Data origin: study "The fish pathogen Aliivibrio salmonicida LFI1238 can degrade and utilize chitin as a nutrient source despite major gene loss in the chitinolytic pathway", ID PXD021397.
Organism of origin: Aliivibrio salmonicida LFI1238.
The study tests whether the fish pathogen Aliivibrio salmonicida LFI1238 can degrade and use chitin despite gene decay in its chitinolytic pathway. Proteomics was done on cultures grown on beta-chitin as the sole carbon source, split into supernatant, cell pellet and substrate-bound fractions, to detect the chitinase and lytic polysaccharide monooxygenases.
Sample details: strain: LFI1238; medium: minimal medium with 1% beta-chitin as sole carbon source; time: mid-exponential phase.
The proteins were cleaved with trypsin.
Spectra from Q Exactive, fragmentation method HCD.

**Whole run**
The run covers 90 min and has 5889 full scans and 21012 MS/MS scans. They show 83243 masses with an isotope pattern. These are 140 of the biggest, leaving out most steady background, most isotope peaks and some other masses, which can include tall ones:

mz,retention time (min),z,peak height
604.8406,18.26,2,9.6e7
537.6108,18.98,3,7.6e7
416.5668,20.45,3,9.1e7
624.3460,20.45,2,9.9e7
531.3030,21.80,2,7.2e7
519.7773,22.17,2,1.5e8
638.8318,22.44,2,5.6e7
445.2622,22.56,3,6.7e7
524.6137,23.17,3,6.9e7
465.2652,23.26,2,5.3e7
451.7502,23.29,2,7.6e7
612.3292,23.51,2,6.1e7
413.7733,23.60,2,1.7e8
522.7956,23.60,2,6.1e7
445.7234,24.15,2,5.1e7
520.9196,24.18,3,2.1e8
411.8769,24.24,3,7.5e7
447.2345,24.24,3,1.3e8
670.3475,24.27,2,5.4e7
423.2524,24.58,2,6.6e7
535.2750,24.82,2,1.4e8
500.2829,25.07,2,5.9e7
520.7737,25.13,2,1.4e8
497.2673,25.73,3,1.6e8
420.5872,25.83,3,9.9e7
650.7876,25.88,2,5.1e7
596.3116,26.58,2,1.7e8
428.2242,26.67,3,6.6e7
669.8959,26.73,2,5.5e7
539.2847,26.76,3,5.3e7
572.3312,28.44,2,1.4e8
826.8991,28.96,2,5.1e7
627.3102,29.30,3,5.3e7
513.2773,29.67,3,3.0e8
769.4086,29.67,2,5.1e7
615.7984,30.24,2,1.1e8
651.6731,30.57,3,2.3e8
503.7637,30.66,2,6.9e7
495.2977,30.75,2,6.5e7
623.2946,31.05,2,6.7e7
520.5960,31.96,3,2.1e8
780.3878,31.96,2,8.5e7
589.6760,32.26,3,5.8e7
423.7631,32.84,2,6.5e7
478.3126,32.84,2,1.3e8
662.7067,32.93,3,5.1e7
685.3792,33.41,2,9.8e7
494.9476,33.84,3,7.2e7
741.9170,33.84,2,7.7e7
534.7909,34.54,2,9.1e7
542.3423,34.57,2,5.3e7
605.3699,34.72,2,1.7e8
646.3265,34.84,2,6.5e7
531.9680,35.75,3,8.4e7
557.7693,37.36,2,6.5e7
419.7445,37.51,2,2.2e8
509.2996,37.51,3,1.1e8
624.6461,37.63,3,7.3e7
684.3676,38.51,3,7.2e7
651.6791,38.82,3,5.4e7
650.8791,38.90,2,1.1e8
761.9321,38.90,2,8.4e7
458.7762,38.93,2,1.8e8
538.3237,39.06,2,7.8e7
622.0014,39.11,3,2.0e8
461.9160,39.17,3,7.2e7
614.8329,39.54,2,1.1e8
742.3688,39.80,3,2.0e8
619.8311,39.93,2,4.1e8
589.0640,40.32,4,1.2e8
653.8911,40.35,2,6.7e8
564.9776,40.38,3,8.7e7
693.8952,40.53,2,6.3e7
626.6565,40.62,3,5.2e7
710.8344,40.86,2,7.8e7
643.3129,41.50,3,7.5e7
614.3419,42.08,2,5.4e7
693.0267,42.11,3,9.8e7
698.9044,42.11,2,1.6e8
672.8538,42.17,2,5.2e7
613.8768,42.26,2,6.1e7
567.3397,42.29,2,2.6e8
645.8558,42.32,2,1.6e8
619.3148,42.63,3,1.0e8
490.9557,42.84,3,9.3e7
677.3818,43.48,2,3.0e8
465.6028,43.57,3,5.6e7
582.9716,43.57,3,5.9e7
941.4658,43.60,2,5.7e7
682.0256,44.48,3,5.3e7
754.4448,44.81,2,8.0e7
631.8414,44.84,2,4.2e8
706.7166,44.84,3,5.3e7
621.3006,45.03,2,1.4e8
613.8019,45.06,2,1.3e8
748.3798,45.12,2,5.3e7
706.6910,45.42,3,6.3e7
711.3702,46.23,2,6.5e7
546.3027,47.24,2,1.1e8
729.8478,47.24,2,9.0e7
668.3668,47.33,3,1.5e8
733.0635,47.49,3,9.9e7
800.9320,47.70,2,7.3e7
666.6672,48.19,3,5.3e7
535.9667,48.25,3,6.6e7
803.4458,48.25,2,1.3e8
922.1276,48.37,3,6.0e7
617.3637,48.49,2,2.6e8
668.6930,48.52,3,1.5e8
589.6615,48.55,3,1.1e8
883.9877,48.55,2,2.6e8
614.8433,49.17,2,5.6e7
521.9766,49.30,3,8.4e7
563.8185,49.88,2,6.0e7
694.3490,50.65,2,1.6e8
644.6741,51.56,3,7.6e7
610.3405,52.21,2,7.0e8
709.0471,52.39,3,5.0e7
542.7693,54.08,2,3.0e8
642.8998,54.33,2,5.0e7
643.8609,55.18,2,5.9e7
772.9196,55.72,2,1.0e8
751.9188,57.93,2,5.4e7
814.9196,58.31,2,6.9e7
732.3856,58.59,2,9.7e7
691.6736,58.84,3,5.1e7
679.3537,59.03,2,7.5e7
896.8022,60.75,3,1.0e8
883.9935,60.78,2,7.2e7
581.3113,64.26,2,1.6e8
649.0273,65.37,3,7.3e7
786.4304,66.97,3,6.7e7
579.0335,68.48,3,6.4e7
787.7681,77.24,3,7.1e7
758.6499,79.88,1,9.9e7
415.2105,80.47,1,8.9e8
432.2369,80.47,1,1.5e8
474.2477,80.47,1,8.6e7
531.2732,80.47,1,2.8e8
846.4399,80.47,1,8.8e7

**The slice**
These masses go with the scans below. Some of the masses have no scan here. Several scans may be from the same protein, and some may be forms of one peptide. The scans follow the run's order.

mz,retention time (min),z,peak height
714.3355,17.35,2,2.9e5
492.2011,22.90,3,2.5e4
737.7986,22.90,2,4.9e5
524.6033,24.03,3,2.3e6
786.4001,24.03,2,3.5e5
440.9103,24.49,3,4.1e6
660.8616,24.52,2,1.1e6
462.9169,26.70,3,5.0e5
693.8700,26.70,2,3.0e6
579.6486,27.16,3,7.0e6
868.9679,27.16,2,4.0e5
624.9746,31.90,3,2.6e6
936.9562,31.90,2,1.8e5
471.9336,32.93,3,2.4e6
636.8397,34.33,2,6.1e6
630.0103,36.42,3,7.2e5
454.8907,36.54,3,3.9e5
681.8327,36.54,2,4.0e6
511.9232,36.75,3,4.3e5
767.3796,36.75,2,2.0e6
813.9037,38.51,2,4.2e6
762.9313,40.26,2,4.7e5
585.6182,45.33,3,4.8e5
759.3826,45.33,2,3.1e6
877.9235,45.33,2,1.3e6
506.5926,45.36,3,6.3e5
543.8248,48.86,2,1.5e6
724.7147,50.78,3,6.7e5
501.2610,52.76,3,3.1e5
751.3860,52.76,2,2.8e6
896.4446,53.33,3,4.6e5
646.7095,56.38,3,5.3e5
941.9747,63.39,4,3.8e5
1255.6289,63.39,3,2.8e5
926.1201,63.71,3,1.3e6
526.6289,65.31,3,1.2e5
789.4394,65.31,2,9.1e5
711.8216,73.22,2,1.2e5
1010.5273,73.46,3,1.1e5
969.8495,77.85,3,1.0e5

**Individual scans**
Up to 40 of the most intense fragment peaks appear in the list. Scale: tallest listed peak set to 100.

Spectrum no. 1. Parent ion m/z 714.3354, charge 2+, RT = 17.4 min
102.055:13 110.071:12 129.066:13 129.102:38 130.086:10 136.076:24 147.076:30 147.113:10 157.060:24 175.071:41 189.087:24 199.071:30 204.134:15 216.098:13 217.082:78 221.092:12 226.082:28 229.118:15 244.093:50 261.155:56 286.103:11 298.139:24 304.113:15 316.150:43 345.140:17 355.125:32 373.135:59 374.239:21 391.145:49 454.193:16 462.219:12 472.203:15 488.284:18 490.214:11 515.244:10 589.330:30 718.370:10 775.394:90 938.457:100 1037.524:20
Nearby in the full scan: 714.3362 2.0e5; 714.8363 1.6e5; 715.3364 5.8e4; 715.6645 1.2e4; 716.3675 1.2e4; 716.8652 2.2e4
Top hit: SSSEVYGETNIGGK (0.99)
Peak assignments:
immonium E 102.055
y1-H2O+ 129.102
y1-NH3+ 130.086
immonium Y 136.076
a2+ 147.076
y1+ 147.113
b2-H2O+ 157.060
b2+ 175.071
int SE-CO 189.087
int SE-H2O 199.071
y2+ 204.134
int TN 216.098
int SE 217.082
int YG 221.092
int EV 229.118
b3-H2O+ 244.093
y3+ 261.155
int SSE-H2O 286.103
int SEV-H2O 298.139
int SSE 304.113
int SEV 316.150
int ETN 345.140
b4-H2O+ 373.135
y4+ 374.239
b4+ 391.145
a5+ 462.219
b5-H2O+ 472.203
y5+ 488.284
b5+ 490.214
y6+ 589.330
y7+ 718.370
y8+ 775.394
y9+ 938.457
y10+ 1037.524

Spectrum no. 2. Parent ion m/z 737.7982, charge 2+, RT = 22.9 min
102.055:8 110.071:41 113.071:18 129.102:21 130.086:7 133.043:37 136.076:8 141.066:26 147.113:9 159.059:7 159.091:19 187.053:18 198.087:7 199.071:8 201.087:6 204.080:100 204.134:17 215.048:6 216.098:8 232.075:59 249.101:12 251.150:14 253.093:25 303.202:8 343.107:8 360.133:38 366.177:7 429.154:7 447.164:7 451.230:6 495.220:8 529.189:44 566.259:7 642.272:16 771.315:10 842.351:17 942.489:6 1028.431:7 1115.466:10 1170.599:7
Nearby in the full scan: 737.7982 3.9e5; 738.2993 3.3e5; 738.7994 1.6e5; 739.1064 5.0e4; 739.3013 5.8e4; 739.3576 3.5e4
Top hit: C(+57.02)AQSWAELHDEE (0.99)
Peak assignments:
immonium E 102.055
immonium H 110.071
a1+ 133.043
immonium W 159.091
int QS-H2O 198.087
int AE 201.087
a2+ 204.080
int QS 216.098
b2+ 232.075
int LH 251.150
int HD 253.093
b3-NH3+ 343.107
b3+ 360.133
int LHD 366.177
b4-H2O+ 429.154
b4+ 447.164
int AELH 451.230
int ELHD 495.220
y4+ 529.189
y5+ 642.272
y6+ 771.315
y7+ 842.351
y8+ 1028.431
y9+ 1115.466

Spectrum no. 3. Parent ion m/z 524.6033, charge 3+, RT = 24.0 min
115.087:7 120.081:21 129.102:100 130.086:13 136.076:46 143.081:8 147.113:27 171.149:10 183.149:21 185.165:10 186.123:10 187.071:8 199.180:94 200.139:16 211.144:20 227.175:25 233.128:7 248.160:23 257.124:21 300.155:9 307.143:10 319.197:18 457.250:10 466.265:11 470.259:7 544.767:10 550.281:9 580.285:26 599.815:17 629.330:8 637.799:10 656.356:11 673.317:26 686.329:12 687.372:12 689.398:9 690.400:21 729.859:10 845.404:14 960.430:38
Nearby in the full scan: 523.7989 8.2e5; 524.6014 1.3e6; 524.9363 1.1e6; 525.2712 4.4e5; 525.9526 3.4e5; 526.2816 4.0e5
Top hit: LLADAKDSEYFATK (0.99)
Peak assignments:
immonium F 120.081
y1-H2O+ 129.102
y1-NH3+ 130.086
immonium Y 136.076
y1+ 147.113
int AD 187.071
a2+ 199.180
int AK 200.139
b2+ 227.175
y2+ 248.160
int LAD 300.155
y3+ 319.197
y4+ 466.265
y9++ 544.767
y10++ 580.285
y5+ 629.330
y11++ 637.799
y12++ 673.317
y13++ 729.859
y7+ 845.404
y8+ 960.430

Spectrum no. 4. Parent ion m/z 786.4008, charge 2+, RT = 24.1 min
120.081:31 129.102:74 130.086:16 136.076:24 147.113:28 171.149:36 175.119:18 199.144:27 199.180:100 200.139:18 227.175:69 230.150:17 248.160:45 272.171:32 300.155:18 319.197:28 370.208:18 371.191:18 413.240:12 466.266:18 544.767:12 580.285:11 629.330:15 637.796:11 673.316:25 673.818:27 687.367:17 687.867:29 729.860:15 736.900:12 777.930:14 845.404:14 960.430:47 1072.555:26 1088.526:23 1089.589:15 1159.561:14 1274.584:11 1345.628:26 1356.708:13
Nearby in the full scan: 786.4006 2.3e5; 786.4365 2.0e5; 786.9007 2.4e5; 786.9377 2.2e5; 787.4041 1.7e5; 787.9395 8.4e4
Same neutral mass as scan 3, at another charge and at about the same time. The peaks in common include scan 3's y5+, y7+, y8+, y9++, y10++, y11++, y12++ and y13++.
Top hit: LLADAKDSEYFATK (0.99)
Peak assignments:
immonium F 120.081
y1-H2O+ 129.102
y1-NH3+ 130.086
immonium Y 136.076
y1+ 147.113
a2+ 199.180
int AK 200.139
b2+ 227.175
y2-H2O+ 230.150
y2+ 248.160
int LAD 300.155
y3+ 319.197
int LADA 371.191
b4+ 413.240
y4+ 466.266
y9++ 544.767
y10++ 580.285
y5+ 629.330
y11++ 637.796
y12++ 673.316
y12++ 13C 673.818
y13++ 729.860
y7+ 845.404
y8+ 960.430
y9+ 1088.526
y10+ 1159.561
y11+ 1274.584
y12+ 1345.628

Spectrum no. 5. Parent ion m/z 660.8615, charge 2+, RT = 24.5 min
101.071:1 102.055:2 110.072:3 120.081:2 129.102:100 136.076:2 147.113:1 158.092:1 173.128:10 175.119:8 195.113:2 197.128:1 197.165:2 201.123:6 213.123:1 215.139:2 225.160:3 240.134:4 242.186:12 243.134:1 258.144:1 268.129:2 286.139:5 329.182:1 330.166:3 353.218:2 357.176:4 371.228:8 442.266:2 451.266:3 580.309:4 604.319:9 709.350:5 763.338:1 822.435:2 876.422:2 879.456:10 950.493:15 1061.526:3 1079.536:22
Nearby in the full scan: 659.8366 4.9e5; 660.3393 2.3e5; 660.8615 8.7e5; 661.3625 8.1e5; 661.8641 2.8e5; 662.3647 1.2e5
Top hit: LKEAGLEEYIR (0.99)
Peak assignments:
immonium E 102.055
immonium Y 136.076
y1-NH3+ 158.092
y1+ 175.119
int LE-CO 215.139
b2-NH3+ 225.160
int KE-H2O 240.134
b2+ 242.186
int LE 243.134
int KE 258.144
int KEA 329.182
b3-H2O+ 353.218
b3+ 371.228
b4+ 442.266
y3+ 451.266
y4+ 580.309
y10++ 604.319
y5+ 709.350
y6+ 822.435
y7+ 879.456
y8+ 950.493
y9-H2O+ 1061.526
y9+ 1079.536

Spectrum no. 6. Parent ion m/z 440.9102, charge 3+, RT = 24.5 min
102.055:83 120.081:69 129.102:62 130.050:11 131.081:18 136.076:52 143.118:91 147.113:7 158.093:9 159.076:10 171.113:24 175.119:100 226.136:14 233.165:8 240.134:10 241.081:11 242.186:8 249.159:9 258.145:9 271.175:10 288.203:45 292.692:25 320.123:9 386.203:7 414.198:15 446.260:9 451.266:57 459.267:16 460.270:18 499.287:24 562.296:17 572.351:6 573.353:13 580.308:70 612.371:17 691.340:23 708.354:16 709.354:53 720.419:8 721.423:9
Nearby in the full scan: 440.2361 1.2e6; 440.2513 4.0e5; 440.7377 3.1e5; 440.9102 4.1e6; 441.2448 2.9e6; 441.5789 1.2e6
The same neutral mass as scan 5, in a different charge state and at about the same time. Shared peaks include scan 5's b2+, y1+, y3+, y4+ and y5+.
Top hit: LKEAGLEEYIR (0.98)
Peak assignments:
immonium E 102.055
immonium Y 136.076
int GL-CO 143.118
y1-NH3+ 158.093
int GL 171.113
y1+ 175.119
y3++ 226.136
int KE-H2O 240.134
b2+ 242.186
int KE 258.145
y2-NH3+ 271.175
y2+ 288.203
int KEAG 386.203
y3+ 451.266
b5+ 499.287
y4-H2O+ 562.296
y4+ 580.308
b6+ 612.371
y5-H2O+ 691.340
y5+ 709.354

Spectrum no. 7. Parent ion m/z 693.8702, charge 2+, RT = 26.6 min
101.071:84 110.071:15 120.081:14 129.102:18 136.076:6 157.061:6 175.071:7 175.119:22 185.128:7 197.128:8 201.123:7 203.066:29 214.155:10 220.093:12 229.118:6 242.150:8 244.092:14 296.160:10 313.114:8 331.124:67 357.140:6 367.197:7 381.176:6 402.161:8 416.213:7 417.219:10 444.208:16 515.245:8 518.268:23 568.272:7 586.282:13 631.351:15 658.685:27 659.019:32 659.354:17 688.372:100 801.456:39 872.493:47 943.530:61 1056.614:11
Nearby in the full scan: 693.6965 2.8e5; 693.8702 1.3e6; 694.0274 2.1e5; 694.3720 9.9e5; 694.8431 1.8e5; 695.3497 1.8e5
Top hit: SDQIAAIGITNQR (0.99)
Peak assignments:
immonium Q 101.071
a2+ 175.071
y1+ 175.119
int IA 185.128
b2+ 203.066
int QI-CO 214.155
int QI 242.150
int DQ 244.092
b3-H2O+ 313.114
b3+ 331.124
a4+ 416.213
y3+ 417.219
b4+ 444.208
b5+ 515.245
y4+ 518.268
b6-H2O+ 568.272
b6+ 586.282
y5+ 631.351
y6+ 688.372
y7+ 801.456
y8+ 872.493
y9+ 943.530
y10+ 1056.614

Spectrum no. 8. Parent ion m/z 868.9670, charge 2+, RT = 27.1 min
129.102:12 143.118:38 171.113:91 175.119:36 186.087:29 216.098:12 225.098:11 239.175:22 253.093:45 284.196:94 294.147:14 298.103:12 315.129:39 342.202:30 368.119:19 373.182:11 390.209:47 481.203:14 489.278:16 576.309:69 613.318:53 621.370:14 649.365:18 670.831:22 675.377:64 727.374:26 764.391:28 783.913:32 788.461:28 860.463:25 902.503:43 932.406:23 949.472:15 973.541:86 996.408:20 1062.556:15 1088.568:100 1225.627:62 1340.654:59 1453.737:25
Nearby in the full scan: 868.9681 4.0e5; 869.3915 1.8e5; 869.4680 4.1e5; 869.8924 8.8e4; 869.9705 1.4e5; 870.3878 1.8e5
Top hit: AVILDHDANIVSVSQR (0.99)
Peak assignments:
a2+ 143.118
b2+ 171.113
y1+ 175.119
int AN 186.087
int SQ 216.098
int DH-CO 225.098
int DH 253.093
b3+ 284.196
int ILD 342.202
int DHD 368.119
y3-NH3+ 373.182
y3+ 390.209
int LDHD 481.203
y4+ 489.278
y5+ 576.309
y11++ 613.318
a6+ 621.370
b6+ 649.365
y12++ 670.831
y6+ 675.377
y13++ 727.374
b7+ 764.391
y14++ 783.913
y7+ 788.461
y8+ 902.503
b9+ 949.472
y9+ 973.541
b10+ 1062.556
y10+ 1088.568
y11+ 1225.627
y12+ 1340.654
y13+ 1453.737

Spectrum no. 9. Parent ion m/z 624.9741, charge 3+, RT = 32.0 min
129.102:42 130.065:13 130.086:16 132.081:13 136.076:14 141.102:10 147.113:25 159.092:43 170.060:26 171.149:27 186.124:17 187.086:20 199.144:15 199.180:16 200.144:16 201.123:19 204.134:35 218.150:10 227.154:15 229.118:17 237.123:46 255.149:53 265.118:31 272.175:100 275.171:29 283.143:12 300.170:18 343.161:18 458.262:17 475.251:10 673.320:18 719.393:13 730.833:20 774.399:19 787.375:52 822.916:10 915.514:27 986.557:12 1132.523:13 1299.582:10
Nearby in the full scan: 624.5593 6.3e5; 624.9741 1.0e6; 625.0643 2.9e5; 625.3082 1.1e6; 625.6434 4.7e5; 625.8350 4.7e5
Top hit: WILDNVEGAREDAEAGK (0.99)
Peak assignments:
y1-H2O+ 129.102
y1-NH3+ 130.086
y1+ 147.113
immonium W 159.092
y2-H2O+ 186.124
int LD-CO 201.123
y2+ 204.134
int LD 229.118
a2+ 272.175
y3+ 275.171
b2+ 300.170
int LDN 343.161
y5+ 475.251
y13++ 673.320
y14++ 730.833
y15++ 787.375
y11+ 1132.523

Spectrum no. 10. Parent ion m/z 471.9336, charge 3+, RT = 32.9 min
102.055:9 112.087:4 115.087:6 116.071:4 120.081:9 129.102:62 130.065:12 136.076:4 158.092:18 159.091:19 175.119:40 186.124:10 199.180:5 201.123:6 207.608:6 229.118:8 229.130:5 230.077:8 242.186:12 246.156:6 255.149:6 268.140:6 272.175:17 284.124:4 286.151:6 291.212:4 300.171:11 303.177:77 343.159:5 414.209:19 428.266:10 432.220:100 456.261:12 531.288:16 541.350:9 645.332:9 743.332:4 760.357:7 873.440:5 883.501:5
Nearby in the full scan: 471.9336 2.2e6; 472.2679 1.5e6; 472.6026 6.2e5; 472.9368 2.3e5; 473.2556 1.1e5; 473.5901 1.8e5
Top hit: IKWILDNVEGAR (0.95)
Peak assignments:
immonium E 102.055
immonium R-NH3 112.087
y1-NH3+ 158.092
immonium W 159.091
y1+ 175.119
int LD-CO 201.123
y4-H2O++ 207.608
int LD 229.118
y2-NH3+ 229.130
int DN 230.077
b2+ 242.186
y2+ 246.156
int WI-CO 272.175
y3-NH3+ 286.151
int WI 300.171
y3+ 303.177
int LDN 343.159
y4-H2O+ 414.209
b3+ 428.266
y4+ 432.220
y5+ 531.288
b4+ 541.350
y6+ 645.332
y7-NH3+ 743.332
y7+ 760.357
y8+ 873.440
b7+ 883.501

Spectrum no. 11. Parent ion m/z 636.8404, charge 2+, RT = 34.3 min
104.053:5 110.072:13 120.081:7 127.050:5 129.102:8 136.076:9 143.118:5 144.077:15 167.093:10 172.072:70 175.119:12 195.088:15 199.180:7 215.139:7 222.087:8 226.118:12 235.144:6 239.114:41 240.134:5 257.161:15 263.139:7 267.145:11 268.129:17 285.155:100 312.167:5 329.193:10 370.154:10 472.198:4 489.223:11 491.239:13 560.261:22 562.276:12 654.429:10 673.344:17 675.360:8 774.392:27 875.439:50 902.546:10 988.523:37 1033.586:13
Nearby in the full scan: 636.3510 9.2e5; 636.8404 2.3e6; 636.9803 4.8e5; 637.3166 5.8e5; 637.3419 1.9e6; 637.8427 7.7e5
Top hit: NGLLTTLAC(+57.02)GPR (0.99)
Peak assignments:
a2+ 144.077
b2+ 172.072
y1+ 175.119
int LT 215.139
a3+ 257.161
b3-H2O+ 267.145
b3-NH3+ 268.129
b3+ 285.155
y3-NH3+ 312.167
y3+ 329.193
y4-NH3+ 472.198
y4+ 489.223
y5+ 560.261
y6+ 673.344
y7+ 774.392
y8+ 875.439
y9+ 988.523

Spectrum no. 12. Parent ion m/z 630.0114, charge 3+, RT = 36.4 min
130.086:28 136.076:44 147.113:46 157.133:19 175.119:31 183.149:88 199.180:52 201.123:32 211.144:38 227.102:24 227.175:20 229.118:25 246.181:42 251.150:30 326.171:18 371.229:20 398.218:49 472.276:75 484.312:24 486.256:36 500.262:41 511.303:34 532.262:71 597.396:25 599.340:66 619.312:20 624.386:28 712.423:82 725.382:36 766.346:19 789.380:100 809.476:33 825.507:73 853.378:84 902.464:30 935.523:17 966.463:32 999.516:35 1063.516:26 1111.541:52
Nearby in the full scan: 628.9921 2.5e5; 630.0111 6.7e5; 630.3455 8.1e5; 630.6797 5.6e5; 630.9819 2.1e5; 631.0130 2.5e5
Top hit: LLKELDIPLSM(+15.99)M(+15.99)PEVK (0.99)
Peak assignments:
y1-NH3+ 130.086
y1+ 147.113
int IP-CO 183.149
a2+ 199.180
int LS 201.123
int IP 211.144
int PE 227.102
b2+ 227.175
int LD 229.118
y2+ 246.181
int DIP 326.171
int LKE 371.229
y4+ 472.276
b4+ 484.312
int KELD 486.256
y9-CH4SO++ 500.262
y9++ 532.262
b5+ 597.396
y5+ 619.312
b6+ 712.423
y6+ 766.346
y7-CH4SO+ 789.380
b7+ 825.507
y7+ 853.378
y8-CH4SO+ 902.464
y8+ 966.463
y9-CH4SO+ 999.516
y9+ 1063.516

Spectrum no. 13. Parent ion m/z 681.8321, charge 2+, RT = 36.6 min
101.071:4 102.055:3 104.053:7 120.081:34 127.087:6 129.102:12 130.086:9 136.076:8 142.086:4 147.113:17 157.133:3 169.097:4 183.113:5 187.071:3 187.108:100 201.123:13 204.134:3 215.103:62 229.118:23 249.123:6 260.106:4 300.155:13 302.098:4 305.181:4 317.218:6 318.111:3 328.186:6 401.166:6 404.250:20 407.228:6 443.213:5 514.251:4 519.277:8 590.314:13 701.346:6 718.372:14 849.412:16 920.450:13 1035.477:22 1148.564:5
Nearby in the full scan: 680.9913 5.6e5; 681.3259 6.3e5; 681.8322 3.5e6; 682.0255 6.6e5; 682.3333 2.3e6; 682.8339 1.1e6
Top hit: DVIDAMQADSGIK (0.99)
Peak assignments:
immonium Q 101.071
immonium M 104.053
y1-H2O+ 129.102
y1-NH3+ 130.086
y1+ 147.113
int DA 187.071
a2+ 187.108
int ID-CO 201.123
b2+ 215.103
int ID 229.118
int MQ 260.106
int IDA 300.155
y3+ 317.218
int DAM 318.111
b3+ 328.186
y4+ 404.250
b4+ 443.213
b5+ 514.251
y5+ 519.277
y6+ 590.314
y7-NH3+ 701.346
y7+ 718.372
y8+ 849.412
y9+ 920.450
y10+ 1035.477
y11+ 1148.564

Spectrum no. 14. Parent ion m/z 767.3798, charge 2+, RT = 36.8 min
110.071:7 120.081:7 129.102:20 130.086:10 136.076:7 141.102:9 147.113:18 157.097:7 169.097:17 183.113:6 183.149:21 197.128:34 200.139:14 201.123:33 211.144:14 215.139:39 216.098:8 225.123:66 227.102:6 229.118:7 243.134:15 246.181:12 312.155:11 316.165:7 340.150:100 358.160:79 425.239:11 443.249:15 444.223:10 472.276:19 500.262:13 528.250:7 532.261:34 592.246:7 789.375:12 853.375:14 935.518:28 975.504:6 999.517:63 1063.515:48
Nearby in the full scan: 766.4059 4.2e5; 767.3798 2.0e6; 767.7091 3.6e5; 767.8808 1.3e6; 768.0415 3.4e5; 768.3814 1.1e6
Compared with scan 12, this peptide measures about 354.27 Da lighter. Recurring here: that scan's y1+, y2+, y4+, y7+, y9+ and y9++. Shifted by that mass: scan 12's b5+ to 243.134 (b2+ here), b6+ to 358.160 (b3+ here).
Top hit: ELDIPLSM(+15.99)M(+15.99)PEVK (0.99)
Peak assignments:
y1-H2O+ 129.102
y1-NH3+ 130.086
y1+ 147.113
int LS-H2O 183.113
int IP-CO 183.149
int LS 201.123
int IP 211.144
a2+ 215.139
b2-H2O+ 225.123
int PE 227.102
int LD 229.118
b2+ 243.134
y2+ 246.181
b3-H2O+ 340.150
b3+ 358.160
y4+ 472.276
y9-CH4SO++ 500.262
y9++ 532.261
int PLSM(+15.99)M(+15.99) 592.246
y7-CH4SO+ 789.375
y7+ 853.375
y9-CH4SO+ 999.517
y9+ 1063.515

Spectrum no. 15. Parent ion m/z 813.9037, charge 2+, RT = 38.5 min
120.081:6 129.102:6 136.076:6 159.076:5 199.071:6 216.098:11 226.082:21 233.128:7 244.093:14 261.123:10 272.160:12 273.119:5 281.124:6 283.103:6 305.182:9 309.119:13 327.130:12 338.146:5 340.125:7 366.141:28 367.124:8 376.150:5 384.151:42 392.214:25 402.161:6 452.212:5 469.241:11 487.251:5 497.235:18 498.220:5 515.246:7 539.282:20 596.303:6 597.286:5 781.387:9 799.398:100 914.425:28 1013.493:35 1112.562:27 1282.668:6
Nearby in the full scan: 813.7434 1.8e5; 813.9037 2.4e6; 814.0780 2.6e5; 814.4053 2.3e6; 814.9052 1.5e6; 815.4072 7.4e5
Top hit: ENTGLVVDPYFSGTK (0.99)
Peak assignments:
immonium F 120.081
y1-H2O+ 129.102
immonium Y 136.076
int TG 159.076
a2+ 216.098
b2-H2O+ 226.082
int PY-CO 233.128
b2+ 244.093
int PY 261.123
int TGL 272.160
int NTG 273.119
y3+ 305.182
b3-H2O+ 327.130
int DPY 376.150
b4-H2O+ 384.151
y4+ 392.214
b4+ 402.161
a5+ 487.251
b5-H2O+ 497.235
b5-NH3+ 498.220
b5+ 515.246
y5+ 539.282
b6-H2O+ 596.303
b6-NH3+ 597.286
y7-H2O+ 781.387
y7+ 799.398
y8+ 914.425
y9+ 1013.493
y10+ 1112.562
y12+ 1282.668

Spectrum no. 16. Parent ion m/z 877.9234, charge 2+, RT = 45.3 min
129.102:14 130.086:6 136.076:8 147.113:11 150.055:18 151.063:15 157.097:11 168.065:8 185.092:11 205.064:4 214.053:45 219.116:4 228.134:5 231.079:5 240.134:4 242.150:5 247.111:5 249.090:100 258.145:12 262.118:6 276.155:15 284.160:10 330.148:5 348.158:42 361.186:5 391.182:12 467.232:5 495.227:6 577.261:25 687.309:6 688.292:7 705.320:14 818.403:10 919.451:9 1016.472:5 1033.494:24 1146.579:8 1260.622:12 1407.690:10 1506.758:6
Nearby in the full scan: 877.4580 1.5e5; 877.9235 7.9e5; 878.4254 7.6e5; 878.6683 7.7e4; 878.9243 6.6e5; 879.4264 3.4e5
Top hit: TM(+15.99)VFNINTLQWDEK (0.99)
Peak assignments:
y1-H2O+ 129.102
y1-NH3+ 130.086
y1+ 147.113
b2-CH4SO+ 185.092
int M(+15.99)V-CO 219.116
int NI 228.134
b2-H2O+ 231.079
int LQ 242.150
int M(+15.99)V 247.111
b2+ 249.090
y2-H2O+ 258.145
int FN 262.118
y2+ 276.155
b3-CH4SO+ 284.160
b3-H2O+ 330.148
b3+ 348.158
int VFN 361.186
y3+ 391.182
a4+ 467.232
b4+ 495.227
y4+ 577.261
y5-H2O+ 687.309
y5-NH3+ 688.292
y5+ 705.320
y6+ 818.403
y7+ 919.451
y8-NH3+ 1016.472
y8+ 1033.494
y9+ 1146.579
y10+ 1260.622
y11+ 1407.690
y12+ 1506.758

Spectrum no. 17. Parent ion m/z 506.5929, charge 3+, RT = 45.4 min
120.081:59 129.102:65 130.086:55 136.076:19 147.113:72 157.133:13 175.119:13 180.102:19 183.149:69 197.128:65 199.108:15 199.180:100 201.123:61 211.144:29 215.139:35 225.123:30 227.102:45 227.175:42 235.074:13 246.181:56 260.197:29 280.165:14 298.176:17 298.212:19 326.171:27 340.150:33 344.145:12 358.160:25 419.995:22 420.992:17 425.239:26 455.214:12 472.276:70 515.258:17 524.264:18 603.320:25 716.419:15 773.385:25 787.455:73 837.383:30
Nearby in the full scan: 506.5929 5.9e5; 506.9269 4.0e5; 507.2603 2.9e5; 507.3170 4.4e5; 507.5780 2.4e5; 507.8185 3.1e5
Compared with scan 14, this peptide measures about 15.99 Da lighter. Shared peaks include that scan's b3+, y1+, y2+ and y4+. Moved by the same mass, divided by the ion's charge: scan 14's y7+ to 837.383, y9++ to 524.264.
Top hit: ELDIPLSM(+15.99)MPEVK (0.95)
Peak assignments:
y1-H2O+ 129.102
y1-NH3+ 130.086
y1+ 147.113
a2+ 215.139
b2-H2O+ 225.123
y2+ 246.181
int PLS-H2O 280.165
int PLS 298.176
int DIP 326.171
b3-H2O+ 340.150
b3+ 358.160
y4+ 472.276
y9-H2O++ 515.258
y9++ 524.264
y5+ 603.320
y7-CH4SO+ 773.385
y7+ 837.383

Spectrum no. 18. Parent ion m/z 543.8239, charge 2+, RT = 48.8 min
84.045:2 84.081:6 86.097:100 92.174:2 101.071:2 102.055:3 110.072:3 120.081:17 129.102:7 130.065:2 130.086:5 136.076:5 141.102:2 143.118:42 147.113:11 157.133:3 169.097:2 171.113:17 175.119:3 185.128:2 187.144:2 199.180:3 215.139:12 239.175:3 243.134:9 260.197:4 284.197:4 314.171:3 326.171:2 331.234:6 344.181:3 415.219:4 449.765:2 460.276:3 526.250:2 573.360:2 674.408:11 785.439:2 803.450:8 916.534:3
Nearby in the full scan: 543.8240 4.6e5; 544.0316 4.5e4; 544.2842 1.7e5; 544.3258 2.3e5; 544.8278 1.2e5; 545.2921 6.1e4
Top hit: GLLETLEAIK (0.99)
Peak assignments:
immonium E-H2O 84.045
immonium K-NH3 84.081
immonium L/I 86.097
immonium E 102.055
y1-H2O+ 129.102
y1-NH3+ 130.086
a2+ 143.118
y1+ 147.113
int AI-CO 157.133
b2+ 171.113
int AI 185.128
int TL-CO 187.144
int TL 215.139
int LE 243.134
y2+ 260.197
b3+ 284.197
int LEA 314.171
int LET-H2O 326.171
y3+ 331.234
int LET 344.181
int TLEA 415.219
y8-H2O++ 449.765
y4+ 460.276
y5+ 573.360
y6+ 674.408
y7-H2O+ 785.439
y7+ 803.450
y8+ 916.534

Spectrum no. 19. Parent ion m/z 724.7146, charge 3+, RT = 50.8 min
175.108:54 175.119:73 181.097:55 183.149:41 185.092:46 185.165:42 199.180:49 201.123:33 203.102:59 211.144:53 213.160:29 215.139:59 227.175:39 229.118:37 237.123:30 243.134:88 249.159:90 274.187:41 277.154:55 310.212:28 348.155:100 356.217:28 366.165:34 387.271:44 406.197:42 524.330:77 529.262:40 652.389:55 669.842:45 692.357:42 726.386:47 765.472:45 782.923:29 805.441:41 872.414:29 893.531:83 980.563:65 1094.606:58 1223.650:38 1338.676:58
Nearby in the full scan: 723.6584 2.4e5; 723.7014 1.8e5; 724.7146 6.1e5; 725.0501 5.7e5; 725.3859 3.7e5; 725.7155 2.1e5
Top hit: TTYLELLDENSGALQHLVR (0.99)
Peak assignments:
a2+ 175.108
y1+ 175.119
b2-H2O+ 185.092
int LV-CO 185.165
int LL-CO 199.180
int LD-CO 201.123
b2+ 203.102
int LV 213.160
int LE-CO 215.139
int LL 227.175
int LD 229.118
int LE 243.134
int YL-CO 249.159
y2+ 274.187
int YL 277.154
b3-H2O+ 348.155
int LEL 356.217
b3+ 366.165
y3+ 387.271
int YLE 406.197
y4+ 524.330
y5+ 652.389
y12++ 669.842
y13++ 726.386
y6+ 765.472
y14++ 782.923
y8+ 893.531
y9+ 980.563
y10+ 1094.606
y11+ 1223.650
y12+ 1338.676

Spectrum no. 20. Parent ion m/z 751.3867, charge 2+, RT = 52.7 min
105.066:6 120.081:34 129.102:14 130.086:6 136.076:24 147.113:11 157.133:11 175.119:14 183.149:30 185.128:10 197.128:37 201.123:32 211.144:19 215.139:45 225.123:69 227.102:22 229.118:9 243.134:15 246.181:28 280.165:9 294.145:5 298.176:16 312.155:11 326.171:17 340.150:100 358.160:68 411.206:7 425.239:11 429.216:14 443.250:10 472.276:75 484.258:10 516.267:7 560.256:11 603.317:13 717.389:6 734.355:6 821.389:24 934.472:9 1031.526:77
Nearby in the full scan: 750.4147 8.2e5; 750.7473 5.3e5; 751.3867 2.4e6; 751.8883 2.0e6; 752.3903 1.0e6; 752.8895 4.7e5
Against scan 17, this peptide measures about 16.00 Da lighter. Shared peaks include that scan's b3+, y1+, y2+, y4+ and y5+. Shifted by that mass, divided by the ion's charge: scan 17's y7+ to 821.389, y9++ to 516.267.
Top hit: ELDIPLSMMPEVK (0.99)
Peak assignments:
y1-H2O+ 129.102
y1-NH3+ 130.086
y1+ 147.113
int IP-CO 183.149
int LS 201.123
int IP 211.144
a2+ 215.139
b2-H2O+ 225.123
int PE 227.102
int LD 229.118
b2+ 243.134
y2+ 246.181
int PLS-H2O 280.165
int PLS 298.176
int DIP 326.171
b3-H2O+ 340.150
b3+ 358.160
int PLSM 429.216
y4+ 472.276
y9++ 516.267
int PLSMM 560.256
y5+ 603.317
y6+ 734.355
y7+ 821.389
y8+ 934.472
y9+ 1031.526

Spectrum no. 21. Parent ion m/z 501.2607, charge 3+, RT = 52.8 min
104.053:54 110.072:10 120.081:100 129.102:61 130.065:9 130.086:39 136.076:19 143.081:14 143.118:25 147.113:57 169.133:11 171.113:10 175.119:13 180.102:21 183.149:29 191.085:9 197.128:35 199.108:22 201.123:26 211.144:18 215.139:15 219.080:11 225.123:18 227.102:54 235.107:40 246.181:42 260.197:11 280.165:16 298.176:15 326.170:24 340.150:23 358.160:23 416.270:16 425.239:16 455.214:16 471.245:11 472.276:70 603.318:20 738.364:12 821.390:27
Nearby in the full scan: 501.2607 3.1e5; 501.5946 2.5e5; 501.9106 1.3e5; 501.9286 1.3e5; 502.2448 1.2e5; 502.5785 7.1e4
The same neutral mass as scan 20, at another charge and at about the same time. Recurring here: that scan's b3+, y1+, y2+, y4+, y5+ and y7+.
Top hit: ELDIPLSMMPEVK (0.99)
Peak assignments:
immonium M 104.053
y1-H2O+ 129.102
y1-NH3+ 130.086
y1+ 147.113
a2+ 215.139
b2-H2O+ 225.123
y2+ 246.181
int PLS-H2O 280.165
int PLS 298.176
int DIP 326.170
b3-H2O+ 340.150
b3+ 358.160
b4+ 471.245
y4+ 472.276
y5+ 603.318
y7+ 821.390

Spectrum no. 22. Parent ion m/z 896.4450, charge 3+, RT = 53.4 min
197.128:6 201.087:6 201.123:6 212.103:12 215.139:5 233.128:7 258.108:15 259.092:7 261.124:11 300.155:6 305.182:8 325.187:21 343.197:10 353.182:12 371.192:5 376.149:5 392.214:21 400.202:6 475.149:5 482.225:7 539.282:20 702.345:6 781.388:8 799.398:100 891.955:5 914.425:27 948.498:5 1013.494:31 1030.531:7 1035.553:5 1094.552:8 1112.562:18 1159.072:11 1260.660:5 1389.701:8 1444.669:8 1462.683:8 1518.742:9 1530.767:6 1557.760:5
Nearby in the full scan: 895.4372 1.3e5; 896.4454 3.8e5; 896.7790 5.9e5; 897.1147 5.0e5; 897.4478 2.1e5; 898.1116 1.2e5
Relative to scan 15, this peptide measures about 1060.52 Da heavier. The peaks in common include scan 15's y3+, y4+, y5+, y7+, y8+, y9+ and y10+. Moved by the same mass: scan 15's b4+ to 1462.683 (b13+ here).
Top hit: EAGLEEYIRENTGLVVDPYFSGTK (0.99)
Peak assignments:
b2+ 201.087
int PY-CO 233.128
b3+ 258.108
int EE 259.092
int PY 261.124
int GLE 300.155
y3+ 305.182
a4+ 343.197
b4-H2O+ 353.182
b4+ 371.192
int DPY 376.149
y4+ 392.214
y7++ 400.202
b5-H2O+ 482.225
y5+ 539.282
y6+ 702.345
y7-H2O+ 781.388
y7+ 799.398
y16++ 891.955
y8+ 914.425
y17++ 948.498
y9+ 1013.494
y19++ 1094.552
y10+ 1112.562
y20++ 1159.072
b13-H2O+ 1444.669
b13+ 1462.683
b14-H2O+ 1557.760

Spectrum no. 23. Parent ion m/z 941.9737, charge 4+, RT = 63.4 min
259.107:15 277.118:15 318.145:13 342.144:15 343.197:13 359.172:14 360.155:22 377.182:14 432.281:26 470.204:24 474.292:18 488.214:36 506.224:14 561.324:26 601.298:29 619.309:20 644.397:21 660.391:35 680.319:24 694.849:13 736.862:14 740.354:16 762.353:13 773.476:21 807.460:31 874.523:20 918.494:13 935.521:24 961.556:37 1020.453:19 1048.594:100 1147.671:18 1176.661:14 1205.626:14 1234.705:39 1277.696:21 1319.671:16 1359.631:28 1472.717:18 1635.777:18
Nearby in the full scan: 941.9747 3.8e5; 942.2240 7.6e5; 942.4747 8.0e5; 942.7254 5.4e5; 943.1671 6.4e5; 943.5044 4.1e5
Top hit: EFTQIYPQAGWVEHDPLEIYATQSSTLVETLAK (0.90)
Peak assignments:
b2-H2O+ 259.107
b2+ 277.118
int TQI 343.197
int FTQ-H2O 359.172
b3-H2O+ 360.155
int FTQ 377.182
y4+ 432.281
b4-H2O+ 488.214
b4+ 506.224
y5+ 561.324
b5-H2O+ 601.298
b5+ 619.309
y6+ 660.391
y7+ 773.476
y8+ 874.523
y9+ 961.556
y10+ 1048.594
y12+ 1277.696

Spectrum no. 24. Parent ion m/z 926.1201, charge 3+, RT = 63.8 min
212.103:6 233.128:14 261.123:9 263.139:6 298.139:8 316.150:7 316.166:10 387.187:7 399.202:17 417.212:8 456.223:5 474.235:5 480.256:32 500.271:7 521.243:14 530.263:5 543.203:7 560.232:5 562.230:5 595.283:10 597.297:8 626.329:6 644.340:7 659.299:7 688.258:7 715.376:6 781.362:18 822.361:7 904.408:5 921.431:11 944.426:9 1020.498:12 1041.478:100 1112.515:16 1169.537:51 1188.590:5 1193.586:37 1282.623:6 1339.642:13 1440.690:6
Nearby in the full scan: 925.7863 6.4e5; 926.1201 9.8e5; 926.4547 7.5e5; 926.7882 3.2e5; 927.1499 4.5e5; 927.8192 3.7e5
Top hit: VDSSNGVYVVPAFTGLGAPYWDAYAR isolated at M+1 (0.99)
Peak assignments:
int PY-CO 233.128
int PY 261.123
int VY 263.139
int PAF 316.166
int PAFT 417.212
int PAFTG 474.235
y4+ 480.256
y8++ 521.243
b6-NH3+ 543.203
b6+ 560.232
int PYWD 562.230
y5+ 595.283
b7+ 659.299
y6+ 781.362
b8+ 822.361
b9-NH3+ 904.408
b9+ 921.431
y7+ 944.426
b10+ 1020.498
y8+ 1041.478
y9+ 1112.515
y10+ 1169.537
b12+ 1188.590
y11+ 1282.623
y12+ 1339.642
y13+ 1440.690

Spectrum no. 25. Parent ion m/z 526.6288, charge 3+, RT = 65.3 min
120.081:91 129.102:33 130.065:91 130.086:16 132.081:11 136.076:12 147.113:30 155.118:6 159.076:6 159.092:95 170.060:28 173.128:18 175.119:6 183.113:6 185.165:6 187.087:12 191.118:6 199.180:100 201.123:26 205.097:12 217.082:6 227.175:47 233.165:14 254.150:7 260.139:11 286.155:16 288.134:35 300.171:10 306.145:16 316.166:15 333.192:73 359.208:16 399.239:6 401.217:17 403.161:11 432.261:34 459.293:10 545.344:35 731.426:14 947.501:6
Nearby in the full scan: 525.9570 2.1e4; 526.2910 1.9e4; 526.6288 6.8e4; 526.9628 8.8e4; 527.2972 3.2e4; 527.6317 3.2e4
Top hit: LLFGTVDTWLVWK (0.99)
Peak assignments:
immonium F 120.081
y1-H2O+ 129.102
y1-NH3+ 130.086
y1+ 147.113
int GT 159.076
immonium W 159.092
int TV-CO 173.128
int TV-H2O 183.113
a2+ 199.180
int TV 201.123
int FG 205.097
int DT 217.082
b2+ 227.175
int TW-CO 260.139
int VW 286.155
int TW 288.134
int WL 300.171
int FGT 306.145
y2-NH3+ 316.166
y2+ 333.192
int WLV 399.239
int TWL 401.217
int DTW 403.161
y3+ 432.261
y4+ 545.344
y5+ 731.426
y7+ 947.501

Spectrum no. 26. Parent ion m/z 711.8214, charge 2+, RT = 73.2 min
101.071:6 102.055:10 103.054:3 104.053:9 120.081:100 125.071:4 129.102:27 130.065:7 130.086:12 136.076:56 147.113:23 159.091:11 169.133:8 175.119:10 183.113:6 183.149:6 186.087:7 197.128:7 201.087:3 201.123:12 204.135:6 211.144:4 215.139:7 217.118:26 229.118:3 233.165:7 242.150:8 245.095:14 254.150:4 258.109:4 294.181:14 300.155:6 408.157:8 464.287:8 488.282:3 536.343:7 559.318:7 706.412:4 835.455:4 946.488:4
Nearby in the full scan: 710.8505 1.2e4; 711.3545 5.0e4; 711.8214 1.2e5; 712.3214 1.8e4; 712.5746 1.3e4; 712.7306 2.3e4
Top hit: no reliable match

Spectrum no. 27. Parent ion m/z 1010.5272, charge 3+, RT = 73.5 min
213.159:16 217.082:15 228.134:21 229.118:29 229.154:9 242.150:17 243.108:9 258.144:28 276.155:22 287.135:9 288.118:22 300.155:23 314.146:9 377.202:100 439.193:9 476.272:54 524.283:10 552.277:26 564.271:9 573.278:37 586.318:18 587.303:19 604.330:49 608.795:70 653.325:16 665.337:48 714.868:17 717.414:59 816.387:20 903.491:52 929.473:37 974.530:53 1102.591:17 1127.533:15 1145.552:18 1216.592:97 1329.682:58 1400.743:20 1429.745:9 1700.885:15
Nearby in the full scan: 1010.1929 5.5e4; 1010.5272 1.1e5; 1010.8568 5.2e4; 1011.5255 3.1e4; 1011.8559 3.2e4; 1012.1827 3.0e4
Top hit: VSDHLTYLSEAIVEAALNQAWLQVTEK isolated at M+1 (0.98)
Peak assignments:
int IV 213.159
int SE 217.082
int LN 228.134
int VE 229.118
int LQ 242.150
int NQ 243.108
y2-H2O+ 258.144
y2+ 276.155
int SEA 288.118
int VEA 300.155
int NQA 314.146
y3+ 377.202
b4+ 439.193
y4+ 476.272
a5+ 524.283
b5+ 552.277
b10-H2O++ 564.271
b10++ 573.278
y5-H2O+ 586.318
y5-NH3+ 587.303
y5+ 604.330
b11++ 608.795
b6+ 653.325
b12++ 665.337
b13++ 714.868
y6+ 717.414
b7+ 816.387
y7+ 903.491
b8+ 929.473
y8+ 974.530
y9+ 1102.591
b10-H2O+ 1127.533
b10+ 1145.552
b11+ 1216.592
b12+ 1329.682
y12+ 1400.743

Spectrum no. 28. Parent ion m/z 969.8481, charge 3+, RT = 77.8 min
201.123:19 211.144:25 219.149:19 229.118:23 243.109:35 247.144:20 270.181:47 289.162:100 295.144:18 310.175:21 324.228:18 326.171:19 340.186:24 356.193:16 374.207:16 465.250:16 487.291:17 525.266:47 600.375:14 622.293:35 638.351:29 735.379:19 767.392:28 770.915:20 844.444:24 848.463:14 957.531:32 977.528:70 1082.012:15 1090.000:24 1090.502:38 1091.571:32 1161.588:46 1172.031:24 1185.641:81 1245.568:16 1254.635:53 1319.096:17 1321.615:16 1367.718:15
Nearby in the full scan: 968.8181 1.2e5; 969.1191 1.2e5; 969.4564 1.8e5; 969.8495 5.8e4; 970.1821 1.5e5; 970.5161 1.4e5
Top hit: YPILLDELLDINQLYNPIELSQYK (0.99)
Peak assignments:
int LS 201.123
int PI 211.144
int LD 229.118
int NQ 243.109
y2+ 310.175
int PIL 324.228
int PIE 340.186
b3-H2O+ 356.193
b3+ 374.207
b4+ 487.291
y4+ 525.266
b5+ 600.375
y5+ 638.351
y6+ 767.392
b7+ 844.444
b8+ 957.531
y8+ 977.528
y9+ 1091.571
b10+ 1185.641
y10+ 1254.635
y11+ 1367.718

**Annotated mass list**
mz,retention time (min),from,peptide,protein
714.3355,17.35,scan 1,SSSEVYGETNIGGK,glpK
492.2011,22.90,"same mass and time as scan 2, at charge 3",C(+57.02)AQSWAELHDEE,glpK
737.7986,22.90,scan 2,C(+57.02)AQSWAELHDEE,glpK
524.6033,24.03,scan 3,LLADAKDSEYFATK,glpK
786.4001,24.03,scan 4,LLADAKDSEYFATK,glpK
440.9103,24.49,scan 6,LKEAGLEEYIR,glpK
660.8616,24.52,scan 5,LKEAGLEEYIR,glpK
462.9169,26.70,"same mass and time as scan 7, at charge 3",SDQIAAIGITNQR,glpK
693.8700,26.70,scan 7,SDQIAAIGITNQR,glpK
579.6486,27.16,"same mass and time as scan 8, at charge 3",AVILDHDANIVSVSQR,glpK
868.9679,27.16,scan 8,AVILDHDANIVSVSQR,glpK
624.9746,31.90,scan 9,WILDNVEGAREDAEAGK,glpK
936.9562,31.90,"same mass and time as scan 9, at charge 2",WILDNVEGAREDAEAGK,glpK
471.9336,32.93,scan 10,IKWILDNVEGAR,glpK
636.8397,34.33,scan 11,NGLLTTLAC(+57.02)GPR,glpK
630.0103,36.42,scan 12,LLKELDIPLSM(+15.99)M(+15.99)PEVK,glpK
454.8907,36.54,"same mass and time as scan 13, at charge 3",DVIDAMQADSGIK,glpK
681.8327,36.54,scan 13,DVIDAMQADSGIK,glpK
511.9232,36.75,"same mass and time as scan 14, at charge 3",ELDIPLSM(+15.99)M(+15.99)PEVK,glpK
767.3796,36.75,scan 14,ELDIPLSM(+15.99)M(+15.99)PEVK,glpK
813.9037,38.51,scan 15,ENTGLVVDPYFSGTK,glpK
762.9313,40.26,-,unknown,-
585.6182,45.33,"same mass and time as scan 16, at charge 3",TM(+15.99)VFNINTLQWDEK,glpK
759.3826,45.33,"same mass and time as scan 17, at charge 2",ELDIPLSM(+15.99)MPEVK,glpK
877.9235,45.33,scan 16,TM(+15.99)VFNINTLQWDEK,glpK
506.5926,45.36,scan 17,ELDIPLSM(+15.99)MPEVK,glpK
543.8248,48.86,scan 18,GLLETLEAIK,glnE
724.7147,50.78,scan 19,TTYLELLDENSGALQHLVR,glnE
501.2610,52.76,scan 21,ELDIPLSMMPEVK,glpK
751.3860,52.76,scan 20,ELDIPLSMMPEVK,glpK
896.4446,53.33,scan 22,EAGLEEYIRENTGLVVDPYFSGTK,glpK
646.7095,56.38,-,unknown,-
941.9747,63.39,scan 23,EFTQIYPQAGWVEHDPLEIYATQSSTLVETLAK,glpK
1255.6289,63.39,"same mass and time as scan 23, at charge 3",EFTQIYPQAGWVEHDPLEIYATQSSTLVETLAK,glpK
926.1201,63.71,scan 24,VDSSNGVYVVPAFTGLGAPYWDAYAR isolated at M+1,glpK
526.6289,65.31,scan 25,LLFGTVDTWLVWK,glpK
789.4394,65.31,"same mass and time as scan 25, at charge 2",LLFGTVDTWLVWK,glpK
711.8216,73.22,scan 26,unknown,-
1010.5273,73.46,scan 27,VSDHLTYLSEAIVEAALNQAWLQVTEK isolated at M+1,glnE
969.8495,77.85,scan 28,YPILLDELLDINQLYNPIELSQYK,glnE

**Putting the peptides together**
- Scans 1, 2, 3, 4, 5, 6, 7, 8, 9, 10, 11, 12, 13, 14, 15, 16, 17, 20, 21, 22, 23, 24 and 25: 18 peptides of Glycerol kinase (glpK, B6ER09). These scans cover residues 19-67, 72-84, 116-173, 190-233, 285-296, 323-362, 391-403 and 493-504 of its 504 residues.
- Scans 18, 19, 27 and 28: 4 peptides of Bifunctional glutamine synthetase adenylyltransferase/adenylyl-removing enzyme (glnE, B6ELZ8). These scans cover residues 351-360, 541-559, 574-597 and 644-670 of its 946 residues.